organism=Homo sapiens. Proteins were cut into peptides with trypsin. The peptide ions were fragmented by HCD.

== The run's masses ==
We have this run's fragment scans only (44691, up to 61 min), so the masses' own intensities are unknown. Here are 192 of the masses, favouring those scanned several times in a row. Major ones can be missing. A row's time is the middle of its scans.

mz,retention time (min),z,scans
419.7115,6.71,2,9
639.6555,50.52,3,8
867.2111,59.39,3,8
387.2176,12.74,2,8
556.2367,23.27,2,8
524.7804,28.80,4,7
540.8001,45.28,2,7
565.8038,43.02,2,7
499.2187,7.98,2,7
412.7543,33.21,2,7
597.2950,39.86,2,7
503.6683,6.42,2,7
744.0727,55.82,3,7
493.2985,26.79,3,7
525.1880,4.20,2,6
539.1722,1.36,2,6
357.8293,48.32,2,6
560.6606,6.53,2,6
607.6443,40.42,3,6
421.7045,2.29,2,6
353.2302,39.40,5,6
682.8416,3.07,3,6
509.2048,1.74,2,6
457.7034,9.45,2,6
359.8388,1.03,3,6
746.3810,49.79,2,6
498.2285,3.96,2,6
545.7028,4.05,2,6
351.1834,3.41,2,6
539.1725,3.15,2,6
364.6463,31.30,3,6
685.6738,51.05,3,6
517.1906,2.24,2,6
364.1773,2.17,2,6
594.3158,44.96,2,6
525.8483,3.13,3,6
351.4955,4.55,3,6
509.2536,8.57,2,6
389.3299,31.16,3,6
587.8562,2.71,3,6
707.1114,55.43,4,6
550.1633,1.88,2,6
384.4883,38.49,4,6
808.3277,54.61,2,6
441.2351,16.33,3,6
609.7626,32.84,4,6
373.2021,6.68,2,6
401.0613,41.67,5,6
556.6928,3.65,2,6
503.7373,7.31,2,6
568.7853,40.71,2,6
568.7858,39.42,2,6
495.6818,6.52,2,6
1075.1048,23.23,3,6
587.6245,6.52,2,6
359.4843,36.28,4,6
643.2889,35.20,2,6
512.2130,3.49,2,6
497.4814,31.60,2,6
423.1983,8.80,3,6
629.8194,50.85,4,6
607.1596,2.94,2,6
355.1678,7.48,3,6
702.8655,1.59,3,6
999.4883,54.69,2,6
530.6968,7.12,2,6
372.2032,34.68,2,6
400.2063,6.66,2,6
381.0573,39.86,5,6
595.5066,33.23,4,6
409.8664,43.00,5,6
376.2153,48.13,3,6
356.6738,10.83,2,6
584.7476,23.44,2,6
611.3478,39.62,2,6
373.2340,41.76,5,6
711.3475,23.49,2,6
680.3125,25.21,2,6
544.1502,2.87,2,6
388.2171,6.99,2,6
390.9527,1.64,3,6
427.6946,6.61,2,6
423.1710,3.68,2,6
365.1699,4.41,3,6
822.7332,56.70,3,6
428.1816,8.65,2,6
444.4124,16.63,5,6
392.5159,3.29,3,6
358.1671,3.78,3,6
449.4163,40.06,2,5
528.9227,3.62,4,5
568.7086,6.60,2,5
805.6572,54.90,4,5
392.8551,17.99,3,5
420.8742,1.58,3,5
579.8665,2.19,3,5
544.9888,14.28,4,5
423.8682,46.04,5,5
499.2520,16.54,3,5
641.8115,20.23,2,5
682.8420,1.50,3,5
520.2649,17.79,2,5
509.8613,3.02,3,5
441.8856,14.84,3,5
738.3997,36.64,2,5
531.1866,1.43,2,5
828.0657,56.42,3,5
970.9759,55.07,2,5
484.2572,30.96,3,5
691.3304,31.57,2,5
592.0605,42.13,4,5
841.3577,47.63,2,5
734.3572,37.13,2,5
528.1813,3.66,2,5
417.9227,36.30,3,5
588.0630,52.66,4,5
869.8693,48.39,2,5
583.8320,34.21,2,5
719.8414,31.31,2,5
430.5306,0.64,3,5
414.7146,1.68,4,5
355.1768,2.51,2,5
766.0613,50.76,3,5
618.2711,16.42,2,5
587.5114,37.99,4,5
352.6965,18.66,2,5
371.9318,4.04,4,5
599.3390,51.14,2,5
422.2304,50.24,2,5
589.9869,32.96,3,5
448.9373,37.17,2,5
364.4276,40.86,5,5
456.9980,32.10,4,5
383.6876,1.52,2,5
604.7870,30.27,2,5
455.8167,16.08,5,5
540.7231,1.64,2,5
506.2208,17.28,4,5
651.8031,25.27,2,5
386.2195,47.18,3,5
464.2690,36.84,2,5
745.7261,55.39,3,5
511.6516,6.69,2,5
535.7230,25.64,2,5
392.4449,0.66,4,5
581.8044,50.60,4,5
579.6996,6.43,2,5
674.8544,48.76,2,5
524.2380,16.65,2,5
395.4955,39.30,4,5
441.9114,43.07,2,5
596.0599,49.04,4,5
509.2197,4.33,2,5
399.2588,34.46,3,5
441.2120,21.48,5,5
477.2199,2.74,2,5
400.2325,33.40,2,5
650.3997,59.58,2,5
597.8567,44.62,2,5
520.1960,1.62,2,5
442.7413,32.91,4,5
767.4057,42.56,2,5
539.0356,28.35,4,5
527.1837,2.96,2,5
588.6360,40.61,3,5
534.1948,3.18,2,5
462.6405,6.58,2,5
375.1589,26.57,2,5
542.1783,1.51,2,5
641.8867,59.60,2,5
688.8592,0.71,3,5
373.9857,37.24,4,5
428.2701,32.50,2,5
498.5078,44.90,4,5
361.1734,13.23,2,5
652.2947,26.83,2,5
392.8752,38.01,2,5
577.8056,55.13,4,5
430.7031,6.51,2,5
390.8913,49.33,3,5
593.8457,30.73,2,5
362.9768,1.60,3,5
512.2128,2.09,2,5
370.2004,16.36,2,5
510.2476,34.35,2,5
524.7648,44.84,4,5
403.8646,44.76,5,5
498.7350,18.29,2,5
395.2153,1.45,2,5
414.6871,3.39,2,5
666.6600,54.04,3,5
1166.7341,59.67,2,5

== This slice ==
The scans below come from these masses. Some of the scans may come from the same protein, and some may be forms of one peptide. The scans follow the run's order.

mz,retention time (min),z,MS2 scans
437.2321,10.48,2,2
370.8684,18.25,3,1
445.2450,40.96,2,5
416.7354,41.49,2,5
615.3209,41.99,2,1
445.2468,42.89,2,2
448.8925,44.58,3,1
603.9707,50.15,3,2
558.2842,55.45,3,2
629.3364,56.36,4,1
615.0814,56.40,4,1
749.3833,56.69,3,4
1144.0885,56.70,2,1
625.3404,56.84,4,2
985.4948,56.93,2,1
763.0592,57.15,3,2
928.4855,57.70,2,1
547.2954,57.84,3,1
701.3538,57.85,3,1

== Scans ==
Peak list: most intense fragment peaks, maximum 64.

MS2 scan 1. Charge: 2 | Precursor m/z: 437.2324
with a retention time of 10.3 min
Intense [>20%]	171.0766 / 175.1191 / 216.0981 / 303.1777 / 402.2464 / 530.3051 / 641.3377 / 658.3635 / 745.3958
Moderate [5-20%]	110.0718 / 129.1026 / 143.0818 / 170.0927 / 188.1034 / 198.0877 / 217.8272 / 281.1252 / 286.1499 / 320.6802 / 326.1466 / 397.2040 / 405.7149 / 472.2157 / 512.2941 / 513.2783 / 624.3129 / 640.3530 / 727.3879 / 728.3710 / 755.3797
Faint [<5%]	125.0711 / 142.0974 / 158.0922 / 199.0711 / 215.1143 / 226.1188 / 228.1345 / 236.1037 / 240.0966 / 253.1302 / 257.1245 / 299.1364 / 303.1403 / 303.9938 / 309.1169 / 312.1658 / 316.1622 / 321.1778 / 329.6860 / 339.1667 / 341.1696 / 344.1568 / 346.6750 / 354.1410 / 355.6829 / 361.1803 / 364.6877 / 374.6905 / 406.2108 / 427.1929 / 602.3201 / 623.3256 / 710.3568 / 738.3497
Peak identities:
y1-NH3 158.09
y1 175.12
a2 188.10
b2-H2O 198.09
b2 216.10
internal QV 228.13
internal QQ 257.12
y2-NH3 286.15
y2 303.18
a3 316.16
b3-H2O 326.15
y5++ 329.69
b3 344.16
y6-NH3++ 364.69
y3 402.25
b4 472.22
y4-H2O 512.29
y4-NH3 513.28
y4 530.31
y5-NH3 641.34
y5 658.36
y6-H2O 727.39
y6-NH3 728.37
y6 745.40
Assignment: (cam)-ASQQVQR
Reliability: probable, 85%
Source protein: Adenylosuccinate lyase (ADSL, P30566)

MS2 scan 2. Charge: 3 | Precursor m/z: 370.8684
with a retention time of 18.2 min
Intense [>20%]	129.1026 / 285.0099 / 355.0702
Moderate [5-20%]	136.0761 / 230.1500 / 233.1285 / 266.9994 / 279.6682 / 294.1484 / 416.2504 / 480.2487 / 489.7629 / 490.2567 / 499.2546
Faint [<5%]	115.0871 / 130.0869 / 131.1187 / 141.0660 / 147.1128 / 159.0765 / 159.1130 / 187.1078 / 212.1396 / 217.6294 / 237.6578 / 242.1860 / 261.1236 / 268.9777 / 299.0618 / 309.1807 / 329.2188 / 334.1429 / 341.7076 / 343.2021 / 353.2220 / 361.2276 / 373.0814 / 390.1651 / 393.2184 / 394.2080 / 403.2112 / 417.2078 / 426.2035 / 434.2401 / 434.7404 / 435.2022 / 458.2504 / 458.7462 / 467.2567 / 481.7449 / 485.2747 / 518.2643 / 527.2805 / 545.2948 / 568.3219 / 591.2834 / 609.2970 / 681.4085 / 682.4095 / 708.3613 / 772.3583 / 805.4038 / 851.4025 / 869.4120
Peak identities:
y1-H2O 129.10
y1-NH3 130.09
Imm-Y 136.08
y1 147.11
y2-CH4SO 230.15
b2 242.19
y2 294.15
y3-CH4SO 329.22
y3 393.22
y7-CH4SO++ 403.21
y4-CH4SO 416.25
y7-H2O++ 426.20
y7++ 435.20
y8-CH4SO++ 467.26
y4 480.25
b4-NH3 485.27
y8-H2O++ 490.26
y8++ 499.25
y5-CH4SO 545.29
y5-H2O 591.28
y5 609.30
y6-CH4SO 708.36
y6 772.36
y7-CH4SO 805.40
y7-H2O 851.40
y7 869.41
Assignment: LKPYESVM(ox)K
Reliability: confident, 99%
Source protein: Adenylosuccinate lyase (ADSL, P30566)

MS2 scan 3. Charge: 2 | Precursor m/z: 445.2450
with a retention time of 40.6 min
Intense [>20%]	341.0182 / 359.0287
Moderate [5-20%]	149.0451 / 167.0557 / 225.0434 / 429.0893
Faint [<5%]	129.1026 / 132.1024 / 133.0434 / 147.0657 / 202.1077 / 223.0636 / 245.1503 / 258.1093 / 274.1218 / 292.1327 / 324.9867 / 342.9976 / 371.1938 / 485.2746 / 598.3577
Peak identities:
a1 129.10
y1 132.10
Imm-C(cam) 133.04
y2-H2O 274.12
y2 292.13
b4 485.27
b5 598.36
Assignment: (cam)-VKAELC(cam)L
Reliability: unlikely, 25%
Runners-up: VK(cam)AELC(cam)L [unlikely, 10%]; VKAE(cam)LC(cam)L [unlikely, 5%]
Source protein: Adenylosuccinate lyase (ADSL, P30566), if the peptide is right

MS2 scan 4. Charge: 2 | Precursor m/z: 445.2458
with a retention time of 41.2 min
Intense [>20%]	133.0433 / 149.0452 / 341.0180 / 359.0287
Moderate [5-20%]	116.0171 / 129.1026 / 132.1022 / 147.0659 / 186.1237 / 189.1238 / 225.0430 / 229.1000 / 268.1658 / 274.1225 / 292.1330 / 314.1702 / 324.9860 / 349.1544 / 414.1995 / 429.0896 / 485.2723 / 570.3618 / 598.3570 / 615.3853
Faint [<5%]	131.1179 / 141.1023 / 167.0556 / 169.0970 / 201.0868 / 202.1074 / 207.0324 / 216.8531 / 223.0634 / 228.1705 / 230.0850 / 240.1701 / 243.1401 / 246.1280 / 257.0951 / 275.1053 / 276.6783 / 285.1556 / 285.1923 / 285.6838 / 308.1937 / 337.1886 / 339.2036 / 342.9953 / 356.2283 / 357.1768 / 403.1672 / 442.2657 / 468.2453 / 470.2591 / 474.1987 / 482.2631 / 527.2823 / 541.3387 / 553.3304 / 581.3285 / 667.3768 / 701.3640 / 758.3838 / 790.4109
Peak identities:
y1 132.10
Imm-C(cam) 133.04
b4++ 243.14
b2-NH3 268.17
y2-H2O 274.12
b2 285.19
y2 292.13
b3-NH3 339.20
b3 356.23
b4-NH3 468.25
b4 485.27
a5 570.36
b5-NH3 581.33
b5 598.36
b6 758.38
y6 790.41
Assignment: VK(cam)AELC(cam)L
Reliability: likely, 65%
Runners-up: (cam)-VKAELC(cam)L [unlikely, 10%]
Source protein: Adenylosuccinate lyase (ADSL, P30566), if the peptide is right

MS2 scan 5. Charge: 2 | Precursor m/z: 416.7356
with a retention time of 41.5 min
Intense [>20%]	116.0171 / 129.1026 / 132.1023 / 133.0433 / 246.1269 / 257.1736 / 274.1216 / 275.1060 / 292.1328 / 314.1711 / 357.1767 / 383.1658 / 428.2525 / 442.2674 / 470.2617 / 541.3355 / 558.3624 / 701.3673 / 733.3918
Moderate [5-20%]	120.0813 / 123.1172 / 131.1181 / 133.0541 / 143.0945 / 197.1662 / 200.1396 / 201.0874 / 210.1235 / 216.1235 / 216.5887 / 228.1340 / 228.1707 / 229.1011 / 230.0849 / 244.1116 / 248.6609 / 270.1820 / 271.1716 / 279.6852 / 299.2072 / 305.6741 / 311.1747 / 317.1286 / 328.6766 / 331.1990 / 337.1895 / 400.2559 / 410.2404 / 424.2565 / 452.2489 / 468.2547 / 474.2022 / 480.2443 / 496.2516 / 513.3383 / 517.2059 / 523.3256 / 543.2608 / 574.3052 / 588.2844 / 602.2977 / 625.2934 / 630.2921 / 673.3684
Peak identities:
y1 132.10
Imm-C(cam) 133.04
b2 228.17
b5++ 271.17
y2-H2O 274.12
y2 292.13
b3 299.21
internal AEL 314.17
a4 400.26
b4-H2O 410.24
b4 428.25
internal KAEL 442.27
internal AELC(cam) 474.20
a5 513.34
b5-H2O 523.33
b5 541.34
a6 673.37
b6 701.37
y6 733.39
Assignment: VKAELC(cam)L
Reliability: confident, 99%
Source protein: Adenylosuccinate lyase (ADSL, P30566)

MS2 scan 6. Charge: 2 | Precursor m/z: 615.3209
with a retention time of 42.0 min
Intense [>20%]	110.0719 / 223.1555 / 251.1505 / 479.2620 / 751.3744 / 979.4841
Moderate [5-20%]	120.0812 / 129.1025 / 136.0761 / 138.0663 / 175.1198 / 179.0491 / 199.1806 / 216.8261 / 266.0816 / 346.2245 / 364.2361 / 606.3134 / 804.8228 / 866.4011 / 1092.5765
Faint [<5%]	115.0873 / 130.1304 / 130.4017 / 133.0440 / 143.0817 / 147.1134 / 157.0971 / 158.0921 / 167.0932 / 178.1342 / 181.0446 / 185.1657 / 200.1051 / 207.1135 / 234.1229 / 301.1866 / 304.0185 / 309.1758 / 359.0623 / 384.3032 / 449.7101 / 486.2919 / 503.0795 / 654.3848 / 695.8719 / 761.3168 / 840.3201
Peak identities:
Imm-H 110.07
Imm-F 120.08
y1-NH3 158.09
y1 175.12
a2 223.16
b2 251.15
b3-H2O 346.22
b3 364.24
b4 479.26
prec-H2O++ 606.31
y7 751.37
y8 866.40
y9 979.48
y10 1092.58
Assignment: HLLDPSSFTGR
Reliability: confident, 99%
Source protein: Adenylosuccinate lyase (ADSL, P30566)

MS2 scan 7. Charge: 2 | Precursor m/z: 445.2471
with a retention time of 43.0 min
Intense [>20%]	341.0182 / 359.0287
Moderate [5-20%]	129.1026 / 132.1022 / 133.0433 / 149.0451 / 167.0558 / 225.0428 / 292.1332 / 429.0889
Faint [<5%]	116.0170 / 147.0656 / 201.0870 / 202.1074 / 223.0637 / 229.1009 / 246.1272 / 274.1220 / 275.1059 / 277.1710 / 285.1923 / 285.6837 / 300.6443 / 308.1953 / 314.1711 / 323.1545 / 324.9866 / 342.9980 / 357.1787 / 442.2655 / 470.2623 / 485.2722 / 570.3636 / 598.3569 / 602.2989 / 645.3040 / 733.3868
Peak identities:
a1 129.10
y1 132.10
Imm-C(cam) 133.04
y2-H2O 274.12
b2 285.19
y2 292.13
b4 485.27
a5 570.36
b5 598.36
y6 733.39
Assignment: (cam)-VKAELC(cam)L
Reliability: unlikely, 35%
Source protein: Adenylosuccinate lyase (ADSL, P30566), if the peptide is right

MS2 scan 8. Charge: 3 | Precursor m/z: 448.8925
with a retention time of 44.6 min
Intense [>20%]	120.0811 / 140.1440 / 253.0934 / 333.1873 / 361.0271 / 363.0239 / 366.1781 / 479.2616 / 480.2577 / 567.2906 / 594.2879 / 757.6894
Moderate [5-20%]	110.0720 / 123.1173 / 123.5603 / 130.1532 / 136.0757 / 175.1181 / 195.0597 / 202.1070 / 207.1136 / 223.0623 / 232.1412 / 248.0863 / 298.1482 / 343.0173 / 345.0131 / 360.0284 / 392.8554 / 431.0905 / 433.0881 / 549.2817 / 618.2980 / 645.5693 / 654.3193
Relative to scan 6, this peptide measures about 115.03 Da heavier. Shared peaks include that scan's y1. Moved by the same mass: scan 6's b2 to 366.18 (b3 here), b3 to 479.26 (b4 here), b4 to 594.29 (b5 here).
Peak identities:
Imm-H 110.07
Imm-F 120.08
y1 175.12
y2 232.14
b2 253.09
y3 333.19
b3 366.18
b4 479.26
y4 480.26
y5-H2O 549.28
y5 567.29
b5 594.29
y6 654.32
Assignment: DHLLDPSSFTGR
Reliability: confident, 99%
Source protein: Adenylosuccinate lyase (ADSL, P30566)

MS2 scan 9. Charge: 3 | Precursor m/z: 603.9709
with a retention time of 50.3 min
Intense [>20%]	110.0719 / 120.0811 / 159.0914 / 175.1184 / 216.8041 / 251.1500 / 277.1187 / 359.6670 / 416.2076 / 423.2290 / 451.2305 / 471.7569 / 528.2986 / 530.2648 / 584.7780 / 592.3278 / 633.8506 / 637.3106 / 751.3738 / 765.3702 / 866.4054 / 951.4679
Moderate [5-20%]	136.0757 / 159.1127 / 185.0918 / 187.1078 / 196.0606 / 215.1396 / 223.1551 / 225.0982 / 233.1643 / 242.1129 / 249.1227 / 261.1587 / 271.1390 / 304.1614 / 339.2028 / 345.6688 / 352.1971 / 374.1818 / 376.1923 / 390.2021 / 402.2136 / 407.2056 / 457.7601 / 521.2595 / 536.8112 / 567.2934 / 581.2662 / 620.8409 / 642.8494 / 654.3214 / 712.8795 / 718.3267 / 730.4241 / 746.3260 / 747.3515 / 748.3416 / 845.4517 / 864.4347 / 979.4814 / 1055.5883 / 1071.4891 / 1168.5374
Relative to scan 8, this peptide measures about 465.24 Da heavier. Recurring here: scan 8's y1, y5 and y6. Shifted by that mass: scan 8's b2 to 718.33 (b6 here).
Peak identities:
Imm-H 110.07
Imm-F 120.08
y1 175.12
b2 225.10
b6++ 359.67
y7++ 376.19
b7-H2O++ 407.21
b7++ 416.21
b9-H2O++ 521.26
b9++ 530.26
y5 567.29
b5 581.27
y6 654.32
b6 718.33
y7 751.37
y8 866.41
y9 979.48
Assignment: HSQLDHLLDPSSFTGR
Reliability: confident, 99%
Source protein: Adenylosuccinate lyase (ADSL, P30566)

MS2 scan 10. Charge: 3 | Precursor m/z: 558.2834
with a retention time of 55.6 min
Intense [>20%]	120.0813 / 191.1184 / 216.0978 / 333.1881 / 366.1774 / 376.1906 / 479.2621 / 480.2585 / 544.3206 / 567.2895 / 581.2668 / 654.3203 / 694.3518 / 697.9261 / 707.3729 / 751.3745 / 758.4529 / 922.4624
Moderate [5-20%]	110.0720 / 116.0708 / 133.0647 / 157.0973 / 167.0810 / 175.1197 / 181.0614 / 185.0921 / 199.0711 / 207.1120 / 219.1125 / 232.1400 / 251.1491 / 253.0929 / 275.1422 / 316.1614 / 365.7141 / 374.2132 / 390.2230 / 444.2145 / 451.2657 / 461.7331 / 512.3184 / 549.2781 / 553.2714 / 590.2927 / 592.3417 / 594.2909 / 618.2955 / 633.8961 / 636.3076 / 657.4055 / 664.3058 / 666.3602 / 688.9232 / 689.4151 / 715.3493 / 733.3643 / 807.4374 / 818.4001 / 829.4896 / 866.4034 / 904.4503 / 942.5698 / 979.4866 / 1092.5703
Relative to scan 9, the neutral mass is about 137.06 Da lighter. The peaks in common include that scan's y1, y5, y6, y7, y7++, y8 and y9. Shifted by that mass, divided by the ion's charge: scan 9's b5 to 444.21 (b4 here), b6 to 581.27 (b5 here), b9++ to 461.73 (b8++ here).
Peak identities:
Imm-H 110.07
Imm-F 120.08
internal PS-CO 157.10
internal PS-H2O 167.08
y1 175.12
internal PS 185.09
b2-NH3 199.07
b2 216.10
y2 232.14
internal HL 251.15
internal DH 253.09
y5-H2O++ 275.14
y3-NH3 316.16
y3 333.19
internal LDH 366.18
y7++ 376.19
b4 444.21
b8++ 461.73
internal LDHL 479.26
y4 480.26
y5-H2O 549.28
a5 553.27
y5 567.29
b5 581.27
y6-H2O 636.31
y6 654.32
a6 666.36
b6 694.35
y7-H2O 733.36
y7 751.37
b7 807.44
y8 866.40
b8-H2O 904.45
b8 922.46
y9 979.49
y10 1092.57
Assignment: SQLDHLLDPSSFTGR
Reliability: confident, 99%
Source protein: Adenylosuccinate lyase (ADSL, P30566)

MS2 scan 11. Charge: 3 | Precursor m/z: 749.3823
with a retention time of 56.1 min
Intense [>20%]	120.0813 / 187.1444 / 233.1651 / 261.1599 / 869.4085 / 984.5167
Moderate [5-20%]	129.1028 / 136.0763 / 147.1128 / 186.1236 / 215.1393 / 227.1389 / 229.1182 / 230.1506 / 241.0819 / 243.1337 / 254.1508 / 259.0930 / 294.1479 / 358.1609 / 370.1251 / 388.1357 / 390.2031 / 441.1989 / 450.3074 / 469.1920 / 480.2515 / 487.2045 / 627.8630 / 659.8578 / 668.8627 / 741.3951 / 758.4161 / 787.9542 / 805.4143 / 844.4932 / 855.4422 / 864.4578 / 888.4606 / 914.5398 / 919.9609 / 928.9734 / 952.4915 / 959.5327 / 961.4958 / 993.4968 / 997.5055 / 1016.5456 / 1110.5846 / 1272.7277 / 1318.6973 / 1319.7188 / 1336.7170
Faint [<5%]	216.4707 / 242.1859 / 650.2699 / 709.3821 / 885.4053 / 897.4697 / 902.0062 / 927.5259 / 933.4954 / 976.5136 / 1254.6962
Against scan 2, the neutral mass is about 1135.54 Da heavier. Recurring here: scan 2's y1, y2, y4 and y7.
Peak identities:
Imm-F 120.08
y1-H2O 129.10
Imm-Y 136.08
y1 147.11
internal LE-CO 215.14
internal P(ox)L 227.14
internal EV 229.12
y2-CH4SO 230.15
a2 233.17
internal EE-H2O 241.08
internal LK 242.19
internal LE 243.13
internal EE 259.09
b2 261.16
y2 294.15
internal EEV 358.16
internal EEE-H2O 370.13
internal EEE 388.14
b3 390.20
y4 480.25
internal EEEV 487.20
y11-H2O++ 659.86
y11++ 668.86
y12-H2O++ 741.40
y7-CH4SO 805.41
y14-H2O++ 855.44
y14++ 864.46
y7 869.41
y15-H2O++ 919.96
y15++ 928.97
y16-CH4SO++ 961.50
y16++ 993.50
y8 997.51
y9 1110.58
y11-CH4SO 1272.73
y11-H2O 1318.70
y11 1336.72
Assignment: FLEEEVYP(ox)LLKPYESVM(ox)K
Reliability: likely, 75%
Source protein: Adenylosuccinate lyase (ADSL, P30566), if the peptide is right

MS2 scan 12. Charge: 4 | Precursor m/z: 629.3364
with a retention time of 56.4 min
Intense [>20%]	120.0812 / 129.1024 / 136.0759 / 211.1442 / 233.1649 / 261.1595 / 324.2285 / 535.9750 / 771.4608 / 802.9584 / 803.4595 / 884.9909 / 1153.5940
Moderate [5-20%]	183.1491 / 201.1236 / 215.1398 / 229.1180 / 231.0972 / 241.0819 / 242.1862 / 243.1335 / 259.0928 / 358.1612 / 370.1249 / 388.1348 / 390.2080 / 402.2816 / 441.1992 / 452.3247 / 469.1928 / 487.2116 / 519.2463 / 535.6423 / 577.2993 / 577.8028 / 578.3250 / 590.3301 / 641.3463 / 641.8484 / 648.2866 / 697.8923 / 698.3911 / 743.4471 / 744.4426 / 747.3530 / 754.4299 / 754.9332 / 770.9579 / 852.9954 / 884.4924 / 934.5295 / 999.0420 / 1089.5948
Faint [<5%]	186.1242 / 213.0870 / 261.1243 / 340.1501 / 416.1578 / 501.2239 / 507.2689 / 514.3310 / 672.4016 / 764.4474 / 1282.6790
Peak identities:
Imm-F 120.08
y1-H2O 129.10
Imm-Y 136.08
internal PL-CO 183.15
internal EV-CO 201.12
internal PL 211.14
internal LE-CO 215.14
internal EV 229.12
internal EE-CO 231.10
a2 233.16
internal EE-H2O 241.08
internal LK 242.19
internal LE 243.13
internal EE 259.09
internal YP 261.12
b2 261.16
internal PLL 324.23
internal EEV-H2O 340.15
internal EEV 358.16
internal EEE-H2O 370.12
internal EEE 388.13
b3 390.21
internal PLLK 452.32
b4 519.25
y13+++ 535.64
y9++ 577.30
y9++ isotope 577.80
y4 578.33
y10++ 641.35
y10++ isotope 641.85
b5 648.29
y11++ 697.89
b6 747.35
y12++ 754.43
y12++ isotope 754.93
y13-CH4SO++ 770.96
y13++ 802.96
y13++ isotope 803.46
y14++ 884.49
y9-CH4SO 1089.59
y9 1153.59
Assignment: FLEEEVYPLLKPYESVM(ox)K(cam)VK
Reliability: likely, 65%
Source protein: Adenylosuccinate lyase (ADSL, P30566), if the peptide is right

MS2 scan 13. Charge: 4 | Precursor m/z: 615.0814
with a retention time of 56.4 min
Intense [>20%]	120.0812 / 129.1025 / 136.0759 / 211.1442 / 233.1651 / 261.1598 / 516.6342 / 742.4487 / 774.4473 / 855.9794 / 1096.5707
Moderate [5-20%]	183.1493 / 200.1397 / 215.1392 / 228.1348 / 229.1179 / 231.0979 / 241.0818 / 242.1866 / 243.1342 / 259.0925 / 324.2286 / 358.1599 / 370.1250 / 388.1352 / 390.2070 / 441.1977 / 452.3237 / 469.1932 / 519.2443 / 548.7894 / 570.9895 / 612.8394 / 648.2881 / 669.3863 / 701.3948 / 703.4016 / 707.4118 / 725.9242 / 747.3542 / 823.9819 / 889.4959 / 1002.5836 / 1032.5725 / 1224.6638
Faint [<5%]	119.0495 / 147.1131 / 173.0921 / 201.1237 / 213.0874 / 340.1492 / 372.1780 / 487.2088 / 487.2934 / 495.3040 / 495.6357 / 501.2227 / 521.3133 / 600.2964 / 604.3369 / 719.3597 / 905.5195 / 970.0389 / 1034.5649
Peak identities:
Imm-F 120.08
y1-H2O 129.10
Imm-Y 136.08
y1 147.11
internal PL-CO 183.15
internal EV-CO 201.12
internal PL 211.14
internal LE-CO 215.14
internal EV 229.12
internal EE-CO 231.10
a2 233.17
internal EE-H2O 241.08
internal LK 242.19
internal LE 243.13
internal EE 259.09
b2 261.16
internal PLL 324.23
internal EEV-H2O 340.15
internal EEV 358.16
internal EEE-H2O 370.13
internal LEE 372.18
internal EEE 388.14
b3 390.21
internal PLLK 452.32
internal YPLL 487.29
internal LEEE 501.22
y13+++ 516.63
b4 519.24
y4 521.31
y9++ 548.79
y14+++ 570.99
y10++ 612.84
b5 648.29
y11++ 669.39
y6 707.41
a6 719.36
y12++ 725.92
y13-CH4SO++ 742.45
b6 747.35
y13++ 774.45
y14-CH4SO++ 823.98
y14++ 855.98
y15++ 905.52
y16++ 970.04
y9-CH4SO 1032.57
y17++ 1034.56
y9 1096.57
y10 1224.66
Assignment: FLEEEVYPLLKPYESVM(ox)KVK
Reliability: confident, 99%
Source protein: Adenylosuccinate lyase (ADSL, P30566)

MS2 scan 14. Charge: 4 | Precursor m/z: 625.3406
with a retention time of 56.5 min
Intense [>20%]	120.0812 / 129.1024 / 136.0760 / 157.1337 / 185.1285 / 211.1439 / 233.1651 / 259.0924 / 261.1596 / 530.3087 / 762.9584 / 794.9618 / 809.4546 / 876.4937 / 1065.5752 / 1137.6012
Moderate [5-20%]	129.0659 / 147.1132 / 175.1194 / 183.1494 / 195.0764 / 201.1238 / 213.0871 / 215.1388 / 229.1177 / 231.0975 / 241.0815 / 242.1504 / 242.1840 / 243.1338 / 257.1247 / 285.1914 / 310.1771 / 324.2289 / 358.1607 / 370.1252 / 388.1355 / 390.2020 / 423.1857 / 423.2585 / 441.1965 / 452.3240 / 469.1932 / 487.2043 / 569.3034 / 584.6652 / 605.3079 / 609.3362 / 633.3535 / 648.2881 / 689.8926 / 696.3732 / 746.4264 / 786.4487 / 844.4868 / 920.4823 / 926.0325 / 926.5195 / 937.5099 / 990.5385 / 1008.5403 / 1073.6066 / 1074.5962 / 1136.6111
Peak identities:
Imm-F 120.08
y1-H2O 129.10
Imm-Y 136.08
y1 147.11
internal PL-CO 183.15
internal EV-CO 201.12
internal PL 211.14
internal LE-CO 215.14
internal EV 229.12
internal EE-CO 231.10
a2 233.17
internal EE-H2O 241.08
internal LE 243.13
internal EE 259.09
b2 261.16
internal K(cam)V 285.19
internal PLL 324.23
internal EEV 358.16
internal EEE-H2O 370.13
internal EEE 388.14
b3 390.20
internal PLLK 452.32
internal EEEV 487.20
y13+++ 530.31
y9++ 569.30
y14+++ 584.67
y10++ 633.35
b5 648.29
y11++ 689.89
y13-NH3++ 786.45
y13++ 794.96
y14++ 876.49
y15++ 926.03
y9 1137.60
Assignment: FLEEEVYPLLKPYESVMK(cam)VK
Reliability: unlikely, 35%
Runners-up: FLEEEVYPLLKPYE(cam)SVMKVK [unlikely, 30%]; FLEEEVYPLLKPYESVM(cam)KVK [unlikely, 10%]
Source protein: Adenylosuccinate lyase (ADSL, P30566), if the peptide is right

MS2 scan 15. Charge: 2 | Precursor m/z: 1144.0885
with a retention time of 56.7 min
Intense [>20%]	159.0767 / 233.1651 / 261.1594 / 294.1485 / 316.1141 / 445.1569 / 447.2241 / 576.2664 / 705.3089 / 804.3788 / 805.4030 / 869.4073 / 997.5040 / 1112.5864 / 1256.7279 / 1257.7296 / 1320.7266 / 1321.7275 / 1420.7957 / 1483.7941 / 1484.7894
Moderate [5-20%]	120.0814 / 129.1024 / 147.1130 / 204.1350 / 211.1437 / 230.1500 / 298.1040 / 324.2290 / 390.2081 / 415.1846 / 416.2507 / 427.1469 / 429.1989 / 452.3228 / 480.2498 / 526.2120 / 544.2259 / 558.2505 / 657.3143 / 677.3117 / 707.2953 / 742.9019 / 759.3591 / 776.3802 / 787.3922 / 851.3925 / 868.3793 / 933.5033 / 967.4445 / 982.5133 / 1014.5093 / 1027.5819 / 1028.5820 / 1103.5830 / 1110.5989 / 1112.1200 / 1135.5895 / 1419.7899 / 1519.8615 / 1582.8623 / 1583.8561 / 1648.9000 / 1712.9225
Relative to scan 2, the neutral mass is about 1176.58 Da heavier. The peaks in common include that scan's y1, y2, y4 and y7.
Peak identities:
Imm-F 120.08
y1-H2O 129.10
y1 147.11
y2-CH4SO 230.15
a2 233.17
b2 261.16
y2 294.15
internal PLL 324.23
y4-CH4SO 416.25
internal E(cam)EE-H2O 427.15
internal LE(cam)E 429.20
internal E(cam)EE 445.16
b3 447.22
internal PLLK 452.32
y4 480.25
internal E(cam)EEV 544.23
b4-H2O 558.25
b4 576.27
a5 677.31
b5 705.31
a6 776.38
b6 804.38
y7-H2O 851.39
y7 869.41
y8-CH4SO 933.50
b7 967.44
y8 997.50
y9 1110.60
y11-CH4SO 1256.73
y11-CH4SO isotope 1257.73
y11 1320.73
y11 isotope 1321.73
y12-CH4SO 1419.79
y12-CH4SO isotope 1420.80
y12 1483.79
y13 1582.86
Assignment: FLE(cam)EEVYPLLKPYESVM(ox)K
Reliability: possible, 55%
Runners-up: FLEE(cam)EVYPLLKPYESVM(ox)K [unlikely, 15%]
Source protein: Adenylosuccinate lyase (ADSL, P30566), if the peptide is right

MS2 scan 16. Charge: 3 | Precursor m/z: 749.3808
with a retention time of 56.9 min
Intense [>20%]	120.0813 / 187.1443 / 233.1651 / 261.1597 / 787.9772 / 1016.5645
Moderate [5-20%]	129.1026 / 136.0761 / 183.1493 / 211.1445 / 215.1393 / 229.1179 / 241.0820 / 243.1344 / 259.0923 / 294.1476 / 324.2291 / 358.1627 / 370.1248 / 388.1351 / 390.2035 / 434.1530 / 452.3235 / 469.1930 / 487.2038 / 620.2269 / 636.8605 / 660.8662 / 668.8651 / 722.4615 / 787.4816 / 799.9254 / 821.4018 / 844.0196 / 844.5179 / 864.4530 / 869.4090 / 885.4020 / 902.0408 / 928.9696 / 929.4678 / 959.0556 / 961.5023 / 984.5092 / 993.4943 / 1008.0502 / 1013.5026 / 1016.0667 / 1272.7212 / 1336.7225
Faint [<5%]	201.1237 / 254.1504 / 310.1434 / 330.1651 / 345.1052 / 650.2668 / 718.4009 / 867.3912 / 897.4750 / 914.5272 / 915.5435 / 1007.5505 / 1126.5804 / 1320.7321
Relative to scan 13, this peptide measures about 211.18 Da lighter. Shared peaks include that scan's b2 and b3. Shifted by that mass, divided by the ion's charge: that scan's y9 to 885.40 (y7 here), y10 to 1013.50 (y8 here), y13++ to 668.87 (y11++ here), y15++ to 799.93 (y13++ here), y16++ to 864.45 (y14++ here).
Peak identities:
Imm-F 120.08
y1-H2O 129.10
Imm-Y 136.08
internal PL-CO 183.15
internal EV-CO 201.12
internal PL 211.14
internal LE-CO 215.14
internal EV 229.12
a2 233.17
internal EE-H2O 241.08
internal LE 243.13
internal EE 259.09
b2 261.16
y2 294.15
internal PLL 324.23
internal EEV 358.16
internal EEE-H2O 370.12
internal EEE 388.14
b3 390.20
internal PLLK 452.32
internal EEEV 487.20
y11-CH4SO++ 636.86
y11++ 668.87
y13++ 799.93
y7-CH4SO 821.40
y14++ 864.45
y7-H2O 867.39
y7 885.40
y15++ 928.97
y15++ isotope 929.47
y16++ 993.49
y8 1013.50
y9 1126.58
y11-CH4SO 1272.72
y11 1336.72
Assignment: FLEEEVYPLLKP(ox)YESVM(ox)K
Reliability: likely, 70%
Source protein: Adenylosuccinate lyase (ADSL, P30566), if the peptide is right

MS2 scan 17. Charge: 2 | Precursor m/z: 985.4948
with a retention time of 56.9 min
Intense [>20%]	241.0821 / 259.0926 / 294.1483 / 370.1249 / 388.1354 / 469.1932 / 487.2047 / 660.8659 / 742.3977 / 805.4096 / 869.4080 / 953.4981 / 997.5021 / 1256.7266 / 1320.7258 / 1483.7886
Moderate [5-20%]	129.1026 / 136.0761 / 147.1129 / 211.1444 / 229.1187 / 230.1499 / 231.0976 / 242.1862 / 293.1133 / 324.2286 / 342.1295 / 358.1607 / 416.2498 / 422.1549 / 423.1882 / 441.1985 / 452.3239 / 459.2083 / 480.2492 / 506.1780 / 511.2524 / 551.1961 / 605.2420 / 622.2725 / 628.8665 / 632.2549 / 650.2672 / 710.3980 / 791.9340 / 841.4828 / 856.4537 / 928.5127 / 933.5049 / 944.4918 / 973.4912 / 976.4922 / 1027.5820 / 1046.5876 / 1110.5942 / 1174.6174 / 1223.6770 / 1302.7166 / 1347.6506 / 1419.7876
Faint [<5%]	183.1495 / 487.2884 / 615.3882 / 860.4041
Relative to scan 2, this peptide measures about 859.39 Da heavier. The peaks in common include that scan's y1, y2, y4 and y7.
Peak identities:
y1-H2O 129.10
Imm-Y 136.08
y1 147.11
internal PL-CO 183.15
internal PL 211.14
internal EV 229.12
y2-CH4SO 230.15
a2 231.10
b2-H2O 241.08
internal LK 242.19
b2 259.09
internal YE 293.11
y2 294.15
internal PLL 324.23
internal EEV 358.16
b3-H2O 370.12
b3 388.14
y4-CH4SO 416.25
internal PLLK 452.32
a4 459.21
b4-H2O 469.19
y4 480.25
b4 487.20
internal YPLL 487.29
a5 622.27
y11-CH4SO++ 628.87
b5-H2O 632.25
b5 650.27
y11++ 660.87
y12-CH4SO++ 710.40
y12++ 742.40
y13++ 791.93
y7-CH4SO 805.41
y14++ 856.45
b7 860.40
y7 869.41
y8-CH4SO 933.50
prec-CH4SO++ 953.50
b8 973.49
prec-H2O++ 976.49
y8 997.50
y9-CH4SO 1046.59
y9 1110.59
y10 1223.68
y11-CH4SO 1256.73
y11-H2O 1302.72
y11 1320.73
y12-CH4SO 1419.79
y12 1483.79
Assignment: EEEVYPLLKPYESVM(ox)K
Reliability: confident, 99%
Source protein: Adenylosuccinate lyase (ADSL, P30566)

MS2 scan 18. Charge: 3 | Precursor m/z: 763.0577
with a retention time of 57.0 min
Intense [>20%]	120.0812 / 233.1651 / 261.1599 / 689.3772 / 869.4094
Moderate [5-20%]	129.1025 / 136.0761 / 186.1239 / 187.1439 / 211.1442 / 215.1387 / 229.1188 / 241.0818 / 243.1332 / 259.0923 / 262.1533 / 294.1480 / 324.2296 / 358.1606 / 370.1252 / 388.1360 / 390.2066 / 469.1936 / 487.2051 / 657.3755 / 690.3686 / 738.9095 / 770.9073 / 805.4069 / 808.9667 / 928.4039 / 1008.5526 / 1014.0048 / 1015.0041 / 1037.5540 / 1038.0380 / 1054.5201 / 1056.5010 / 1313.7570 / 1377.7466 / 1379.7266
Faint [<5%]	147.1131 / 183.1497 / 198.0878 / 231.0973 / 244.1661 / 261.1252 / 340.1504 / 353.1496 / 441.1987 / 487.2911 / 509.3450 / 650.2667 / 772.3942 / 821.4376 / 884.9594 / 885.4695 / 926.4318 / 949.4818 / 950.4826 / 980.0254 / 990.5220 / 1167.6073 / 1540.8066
Relative to scan 13, this peptide measures about 170.15 Da lighter. Recurring here: that scan's b2, b3 and y1. Moved by the same mass, divided by the ion's charge: scan 13's y10 to 1054.52 (y8 here), y13++ to 689.38 (y11++ here), y14++ to 770.91 (y12++ here), y16++ to 884.96 (y14++ here), y17++ to 949.48 (y15++ here).
Peak identities:
Imm-F 120.08
y1-H2O 129.10
Imm-Y 136.08
y1 147.11
internal PL-CO 183.15
internal PL 211.14
internal LE-CO 215.14
internal EV 229.12
internal EE-CO 231.10
a2 233.17
internal EE-H2O 241.08
internal LE 243.13
internal EE 259.09
internal YP 261.13
b2 261.16
y2 294.15
internal PLL 324.23
internal EEV-H2O 340.15
internal EEV 358.16
internal EEE-H2O 370.13
internal EEE 388.14
b3 390.21
internal EEEV 487.21
internal YPLL 487.29
internal PLLK(cam) 509.35
y11-CH4SO++ 657.38
y11++ 689.38
y12-CH4SO++ 738.91
y12++ 770.91
y7-CH4SO 805.41
y7 869.41
y14++ 884.96
y15++ 949.48
y8-CH4SO 990.52
y16++ 1014.00
y8 1054.52
y9 1167.61
y11 1377.75
y12 1540.81
Assignment: FLEEEVYPLLK(cam)PYESVM(ox)K
Reliability: likely, 70%
Source protein: Adenylosuccinate lyase (ADSL, P30566), if the peptide is right

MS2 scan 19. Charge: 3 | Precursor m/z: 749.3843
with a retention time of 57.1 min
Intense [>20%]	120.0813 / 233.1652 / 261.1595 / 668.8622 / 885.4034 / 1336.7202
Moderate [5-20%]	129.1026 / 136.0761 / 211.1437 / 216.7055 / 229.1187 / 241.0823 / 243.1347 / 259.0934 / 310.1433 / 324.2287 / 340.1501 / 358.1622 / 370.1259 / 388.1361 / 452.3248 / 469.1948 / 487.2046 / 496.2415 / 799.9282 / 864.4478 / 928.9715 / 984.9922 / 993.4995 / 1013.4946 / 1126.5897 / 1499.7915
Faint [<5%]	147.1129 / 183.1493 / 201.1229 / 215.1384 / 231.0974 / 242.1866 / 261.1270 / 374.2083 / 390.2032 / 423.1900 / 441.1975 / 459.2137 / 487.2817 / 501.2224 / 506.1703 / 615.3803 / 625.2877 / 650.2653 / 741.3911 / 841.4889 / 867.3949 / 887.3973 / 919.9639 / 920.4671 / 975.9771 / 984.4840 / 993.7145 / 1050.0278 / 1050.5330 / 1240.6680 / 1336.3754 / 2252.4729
Compared with scan 13, this peptide measures about 211.17 Da lighter. Recurring here: scan 13's b2, b3 and y1. Moved by the same mass, divided by the ion's charge: scan 13's y4 to 310.14 (y2 here), y6 to 496.24 (y4 here), y9 to 885.40 (y7 here), y10 to 1013.49 (y8 here), y13++ to 668.86 (y11++ here).
Peak identities:
Imm-F 120.08
y1-H2O 129.10
Imm-Y 136.08
y1 147.11
internal PL-CO 183.15
internal EV-CO 201.12
internal PL 211.14
internal LE-CO 215.14
internal EV 229.12
internal EE-CO 231.10
a2 233.17
internal EE-H2O 241.08
internal LK 242.19
internal LE 243.13
internal EE 259.09
b2 261.16
y2 310.14
internal PLL 324.23
internal EEV-H2O 340.15
internal EEV 358.16
internal EEE-H2O 370.13
internal YPL 374.21
internal EEE 388.14
b3 390.20
internal PLLK 452.32
internal EEEV 487.20
y4 496.24
internal LEEE 501.22
y5 625.29
y11++ 668.86
y12-H2O++ 741.39
y13++ 799.93
y14++ 864.45
y7-H2O 867.39
y7 885.40
y15-H2O++ 919.96
y15-NH3++ 920.47
y15++ 928.97
y16-H2O++ 984.48
y16-H2O++ isotope 984.99
y16++ 993.50
y8 1013.49
y17++ 1050.03
y17++ isotope 1050.53
y9 1126.59
y11 1336.72
y12 1499.79
Assignment: FLEEEVYPLLKPYESVM(diox)K
Reliability: probable, 90%
Source protein: Adenylosuccinate lyase (ADSL, P30566)

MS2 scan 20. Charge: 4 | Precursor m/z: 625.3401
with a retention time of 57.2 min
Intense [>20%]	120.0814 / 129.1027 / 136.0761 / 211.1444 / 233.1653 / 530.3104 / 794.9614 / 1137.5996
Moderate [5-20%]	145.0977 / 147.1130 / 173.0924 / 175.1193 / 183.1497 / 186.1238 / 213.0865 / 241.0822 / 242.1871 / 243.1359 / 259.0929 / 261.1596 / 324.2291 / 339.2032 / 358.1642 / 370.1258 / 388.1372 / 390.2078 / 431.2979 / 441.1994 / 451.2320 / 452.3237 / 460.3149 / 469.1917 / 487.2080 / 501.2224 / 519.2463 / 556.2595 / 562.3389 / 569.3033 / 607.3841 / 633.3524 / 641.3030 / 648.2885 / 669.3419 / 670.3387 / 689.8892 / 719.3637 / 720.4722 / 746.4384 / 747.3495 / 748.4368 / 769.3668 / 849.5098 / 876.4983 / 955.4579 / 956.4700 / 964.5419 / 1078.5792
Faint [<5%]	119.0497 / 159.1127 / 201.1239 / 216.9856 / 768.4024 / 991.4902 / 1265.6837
Relative to scan 13, this peptide measures about 41.03 Da heavier. Recurring here: scan 13's b2, b3, b4, b5, b6 and y1. Moved by the same mass, divided by the ion's charge: scan 13's y4 to 562.34, y6 to 748.44, y9 to 1137.60, y9++ to 569.30, y10 to 1265.68.
Peak identities:
Imm-F 120.08
y1-H2O 129.10
Imm-Y 136.08
y1 147.11
internal PL-CO 183.15
internal PL 211.14
a2 233.17
internal EE-H2O 241.08
internal LK 242.19
internal LE 243.14
internal EE 259.09
b2 261.16
internal PLL 324.23
internal EEV 358.16
internal EEE-H2O 370.13
internal EEE 388.14
b3 390.21
y3 431.30
internal PLLK 452.32
internal EEEV 487.21
internal LEEE 501.22
b4 519.25
y13+++ 530.31
y4 562.34
y9++ 569.30
y10++ 633.35
b5 648.29
y11++ 689.89
a6 719.36
y12++ 746.44
b6 747.35
y6 748.44
y13++ 794.96
y14++ 876.50
y9 1137.60
y10 1265.68
Assignment: FLEEEVYPLLKPYESVMK(cam)VK
Reliability: likely, 70%
Source protein: Adenylosuccinate lyase (ADSL, P30566), if the peptide is right

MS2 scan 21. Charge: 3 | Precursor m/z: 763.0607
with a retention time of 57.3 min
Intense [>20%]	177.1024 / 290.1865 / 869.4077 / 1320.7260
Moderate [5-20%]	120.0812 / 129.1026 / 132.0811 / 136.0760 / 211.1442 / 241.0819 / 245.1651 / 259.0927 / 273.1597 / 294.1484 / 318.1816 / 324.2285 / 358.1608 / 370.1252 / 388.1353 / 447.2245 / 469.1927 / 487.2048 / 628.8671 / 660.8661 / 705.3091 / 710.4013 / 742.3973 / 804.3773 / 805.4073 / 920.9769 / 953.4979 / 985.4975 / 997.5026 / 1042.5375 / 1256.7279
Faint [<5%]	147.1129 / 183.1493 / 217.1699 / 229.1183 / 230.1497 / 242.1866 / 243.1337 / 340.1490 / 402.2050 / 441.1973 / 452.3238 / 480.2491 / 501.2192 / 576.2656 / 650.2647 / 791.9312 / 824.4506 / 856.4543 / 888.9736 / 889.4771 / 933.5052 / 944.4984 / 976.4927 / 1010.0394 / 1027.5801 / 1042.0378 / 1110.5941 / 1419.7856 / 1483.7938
Against scan 17, the neutral mass is about 317.19 Da heavier. Shared peaks include that scan's y8, y9, y11, y11++, y12, y12++, y13++ and y14++. Moved by the same mass: that scan's b2 to 576.27 (b4 here), b3 to 705.31 (b5 here), b4 to 804.38 (b6 here).
Peak identities:
Imm-F 120.08
y1-H2O 129.10
Imm-Y 136.08
y1 147.11
a1 177.10
internal PL-CO 183.15
internal PL 211.14
internal EV 229.12
y2-CH4SO 230.15
internal EE-H2O 241.08
internal LK 242.19
internal LE 243.13
internal EE 259.09
a2 290.19
y2 294.15
b2 318.18
internal PLL 324.23
internal EEV-H2O 340.15
internal EEV 358.16
internal EEE-H2O 370.13
internal EEE 388.14
b3 447.22
internal PLLK 452.32
y4 480.25
internal EEEV 487.20
internal LEEE 501.22
b4 576.27
y11-CH4SO++ 628.87
y11++ 660.87
b5 705.31
y12-CH4SO++ 710.40
y12++ 742.40
y13++ 791.93
b6 804.38
y7-CH4SO 805.41
y14-CH4SO++ 824.45
y14++ 856.45
y7 869.41
y15-CH4SO++ 888.97
y15-CH4SO++ isotope 889.48
y15++ 920.98
y8-CH4SO 933.51
y16-CH4SO++ 953.50
y16-H2O++ 976.49
y16++ 985.50
y8 997.50
y17-CH4SO++ 1010.04
y17++ 1042.04
y17++ isotope 1042.54
y9 1110.59
y11-CH4SO 1256.73
y11 1320.73
y12-CH4SO 1419.79
y12 1483.79
Assignment: (cam)-FLEEEVYPLLKPYESVM(ox)K
Reliability: probable, 85%
Source protein: Adenylosuccinate lyase (ADSL, P30566)

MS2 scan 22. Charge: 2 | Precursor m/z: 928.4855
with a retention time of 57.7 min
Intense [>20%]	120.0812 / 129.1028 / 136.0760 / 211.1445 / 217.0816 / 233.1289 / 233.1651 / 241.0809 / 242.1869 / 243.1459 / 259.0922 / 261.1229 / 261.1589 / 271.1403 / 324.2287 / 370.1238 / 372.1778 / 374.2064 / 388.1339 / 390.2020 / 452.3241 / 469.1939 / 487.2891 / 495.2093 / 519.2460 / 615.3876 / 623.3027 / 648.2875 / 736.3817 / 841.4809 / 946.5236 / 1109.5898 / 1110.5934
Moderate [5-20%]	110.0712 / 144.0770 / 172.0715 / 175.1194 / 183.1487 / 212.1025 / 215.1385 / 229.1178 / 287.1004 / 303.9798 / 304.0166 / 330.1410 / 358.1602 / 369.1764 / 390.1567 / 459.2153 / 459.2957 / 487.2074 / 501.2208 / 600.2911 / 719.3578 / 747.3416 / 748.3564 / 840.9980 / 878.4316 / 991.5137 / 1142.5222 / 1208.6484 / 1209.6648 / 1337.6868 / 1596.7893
Relative to scan 13, this peptide measures about 601.34 Da lighter. The peaks in common include scan 13's b2, b3, b4, b5 and b6.
Peak identities:
Imm-F 120.08
Imm-Y 136.08
internal PL-CO 183.15
internal PL 211.14
y2-H2O 217.08
internal EV 229.12
internal YP-CO 233.13
a2 233.17
internal EE-H2O 241.08
internal LK 242.19
b2-H2O 243.15
internal EE 259.09
internal YP 261.12
b2 261.16
internal PLL 324.23
internal EEV 358.16
internal EEE-H2O 370.12
internal LEE 372.18
internal YPL 374.21
internal EEE 388.13
b3 390.20
internal PLLK 452.32
internal YPLL 487.29
y4 495.21
internal LEEE 501.22
b4 519.25
y5 623.30
b5 648.29
y6-NH3 719.36
y6 736.38
b6 747.34
y8 946.52
y9 1109.59
y9 isotope 1110.59
y10 1208.65
y11 1337.69
Assignment: FLEEEVYPLLKPYES
Reliability: probable, 90%
Source protein: Adenylosuccinate lyase (ADSL, P30566)

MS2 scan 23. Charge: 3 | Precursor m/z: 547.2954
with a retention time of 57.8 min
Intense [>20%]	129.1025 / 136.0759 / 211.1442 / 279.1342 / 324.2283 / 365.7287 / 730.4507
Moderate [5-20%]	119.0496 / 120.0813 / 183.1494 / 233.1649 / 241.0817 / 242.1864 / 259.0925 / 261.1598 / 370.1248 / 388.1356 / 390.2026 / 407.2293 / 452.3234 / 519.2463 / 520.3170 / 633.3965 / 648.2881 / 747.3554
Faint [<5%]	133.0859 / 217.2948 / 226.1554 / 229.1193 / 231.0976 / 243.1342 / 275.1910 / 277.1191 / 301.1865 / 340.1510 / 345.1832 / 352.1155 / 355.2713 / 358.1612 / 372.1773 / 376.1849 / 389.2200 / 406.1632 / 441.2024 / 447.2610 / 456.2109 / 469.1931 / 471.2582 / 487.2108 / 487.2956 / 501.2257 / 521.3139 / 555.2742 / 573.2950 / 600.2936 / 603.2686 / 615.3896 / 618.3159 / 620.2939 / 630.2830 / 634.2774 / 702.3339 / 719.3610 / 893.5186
Relative to scan 22, the neutral mass is about 216.09 Da lighter. Shared peaks include that scan's b2, b3, b4, b5 and b6. Moved by the same mass: that scan's y9 to 893.52 (y7 here).
Peak identities:
Imm-F 120.08
Imm-Y 136.08
internal PL-CO 183.15
internal PL 211.14
internal KP 226.16
internal EV 229.12
internal EE-CO 231.10
a2 233.16
internal EE-H2O 241.08
internal LK 242.19
internal LE 243.13
internal EE 259.09
b2 261.16
y2 279.13
internal PLL 324.23
internal EEV-H2O 340.15
internal LLK 355.27
internal EEV 358.16
y6++ 365.73
internal EEE-H2O 370.12
internal LEE 372.18
internal EEE 388.14
y3-H2O 389.22
b3 390.20
y3 407.23
y7++ 447.26
internal PLLK 452.32
internal YPLL 487.30
b4 519.25
y4 520.32
a5 620.29
b5-H2O 630.28
y5 633.40
b5 648.29
a6 719.36
y6 730.45
b6 747.36
y7 893.52
Assignment: FLEEEVYPLLKPY
Reliability: confident, 99%
Source protein: Adenylosuccinate lyase (ADSL, P30566)

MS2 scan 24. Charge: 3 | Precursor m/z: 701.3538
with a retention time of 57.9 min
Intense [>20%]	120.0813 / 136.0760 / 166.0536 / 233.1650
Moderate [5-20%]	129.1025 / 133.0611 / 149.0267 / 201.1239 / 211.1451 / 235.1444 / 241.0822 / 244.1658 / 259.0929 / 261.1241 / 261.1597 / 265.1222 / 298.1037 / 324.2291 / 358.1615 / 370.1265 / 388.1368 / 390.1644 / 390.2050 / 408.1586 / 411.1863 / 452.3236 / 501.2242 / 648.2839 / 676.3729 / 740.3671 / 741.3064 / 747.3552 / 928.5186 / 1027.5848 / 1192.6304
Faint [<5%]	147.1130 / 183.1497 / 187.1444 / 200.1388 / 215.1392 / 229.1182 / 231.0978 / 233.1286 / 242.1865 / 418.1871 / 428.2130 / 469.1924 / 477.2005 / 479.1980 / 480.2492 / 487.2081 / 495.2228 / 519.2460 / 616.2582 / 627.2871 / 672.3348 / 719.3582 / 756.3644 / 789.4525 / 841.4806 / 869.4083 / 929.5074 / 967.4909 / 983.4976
Against scan 13, this peptide measures about 355.26 Da lighter. The peaks in common include scan 13's b2, b3, b4, b5 and b6. Moved by the same mass: scan 13's y4 to 166.05 (y1 here), y9 to 741.31 (y6 here), y10 to 869.41 (y7 here).
Peak identities:
Imm-F 120.08
Imm-Y 136.08
y1 166.05
internal PL-CO 183.15
y2-CH4SO 201.12
internal PL 211.15
internal EV 229.12
internal EE-CO 231.10
internal YP-CO 233.13
a2 233.17
internal EE-H2O 241.08
internal LK 242.19
internal EE 259.09
internal YP 261.12
b2 261.16
y2 265.12
internal PLL 324.23
internal EEV 358.16
internal EEE-H2O 370.13
internal EEE 388.14
internal PYE 390.16
b3 390.21
internal PLLK 452.32
internal PYES 477.20
b4 519.25
b5 648.28
a6 719.36
y6 741.31
b6 747.36
y7 869.41
y10 1192.63
Assignment: FLEEEVYPLLKPYESVM(ox)
Reliability: confident, 99%
Source protein: Adenylosuccinate lyase (ADSL, P30566)

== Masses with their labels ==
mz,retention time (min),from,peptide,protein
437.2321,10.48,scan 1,(cam)-ASQQVQR,ADSL
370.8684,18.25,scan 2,LKPYESVM(ox)K,ADSL
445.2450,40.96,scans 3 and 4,VK(cam)AELC(cam)L (uncertain),"ADSL, if the peptide is right"
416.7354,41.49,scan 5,VKAELC(cam)L,ADSL
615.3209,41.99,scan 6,HLLDPSSFTGR,ADSL
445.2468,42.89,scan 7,(cam)-VKAELC(cam)L (only a guess),"ADSL, if the peptide is right"
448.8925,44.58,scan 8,DHLLDPSSFTGR,ADSL
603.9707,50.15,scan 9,HSQLDHLLDPSSFTGR,ADSL
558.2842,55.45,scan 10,SQLDHLLDPSSFTGR,ADSL
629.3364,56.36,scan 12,FLEEEVYPLLKPYESVM(ox)K(cam)VK (uncertain),"ADSL, if the peptide is right"
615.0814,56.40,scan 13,FLEEEVYPLLKPYESVM(ox)KVK,ADSL
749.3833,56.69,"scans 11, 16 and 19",FLEEEVYPLLKPYESVM(diox)K,ADSL
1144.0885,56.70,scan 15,FLE(cam)EEVYPLLKPYESVM(ox)K (uncertain),"ADSL, if the peptide is right"
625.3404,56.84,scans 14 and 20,FLEEEVYPLLKPYESVMK(cam)VK (uncertain),"ADSL, if the peptide is right"
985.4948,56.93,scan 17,EEEVYPLLKPYESVM(ox)K,ADSL
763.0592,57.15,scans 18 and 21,(cam)-FLEEEVYPLLKPYESVM(ox)K,ADSL
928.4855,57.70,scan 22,FLEEEVYPLLKPYES,ADSL
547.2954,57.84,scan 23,FLEEEVYPLLKPY,ADSL
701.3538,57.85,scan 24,FLEEEVYPLLKPYESVM(ox),ADSL

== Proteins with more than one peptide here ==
- Scans 1, 2, 5, 6, 8, 9, 10, 13, 17, 19, 21, 22, 23 and 24: 13 peptides of Adenylosuccinate lyase (ADSL, P30566). These scans cover residues 437-484 of its 484 residues. Scans 3, 4, 7, 11, 12, 14, 15, 16, 18 and 20 may belong here too.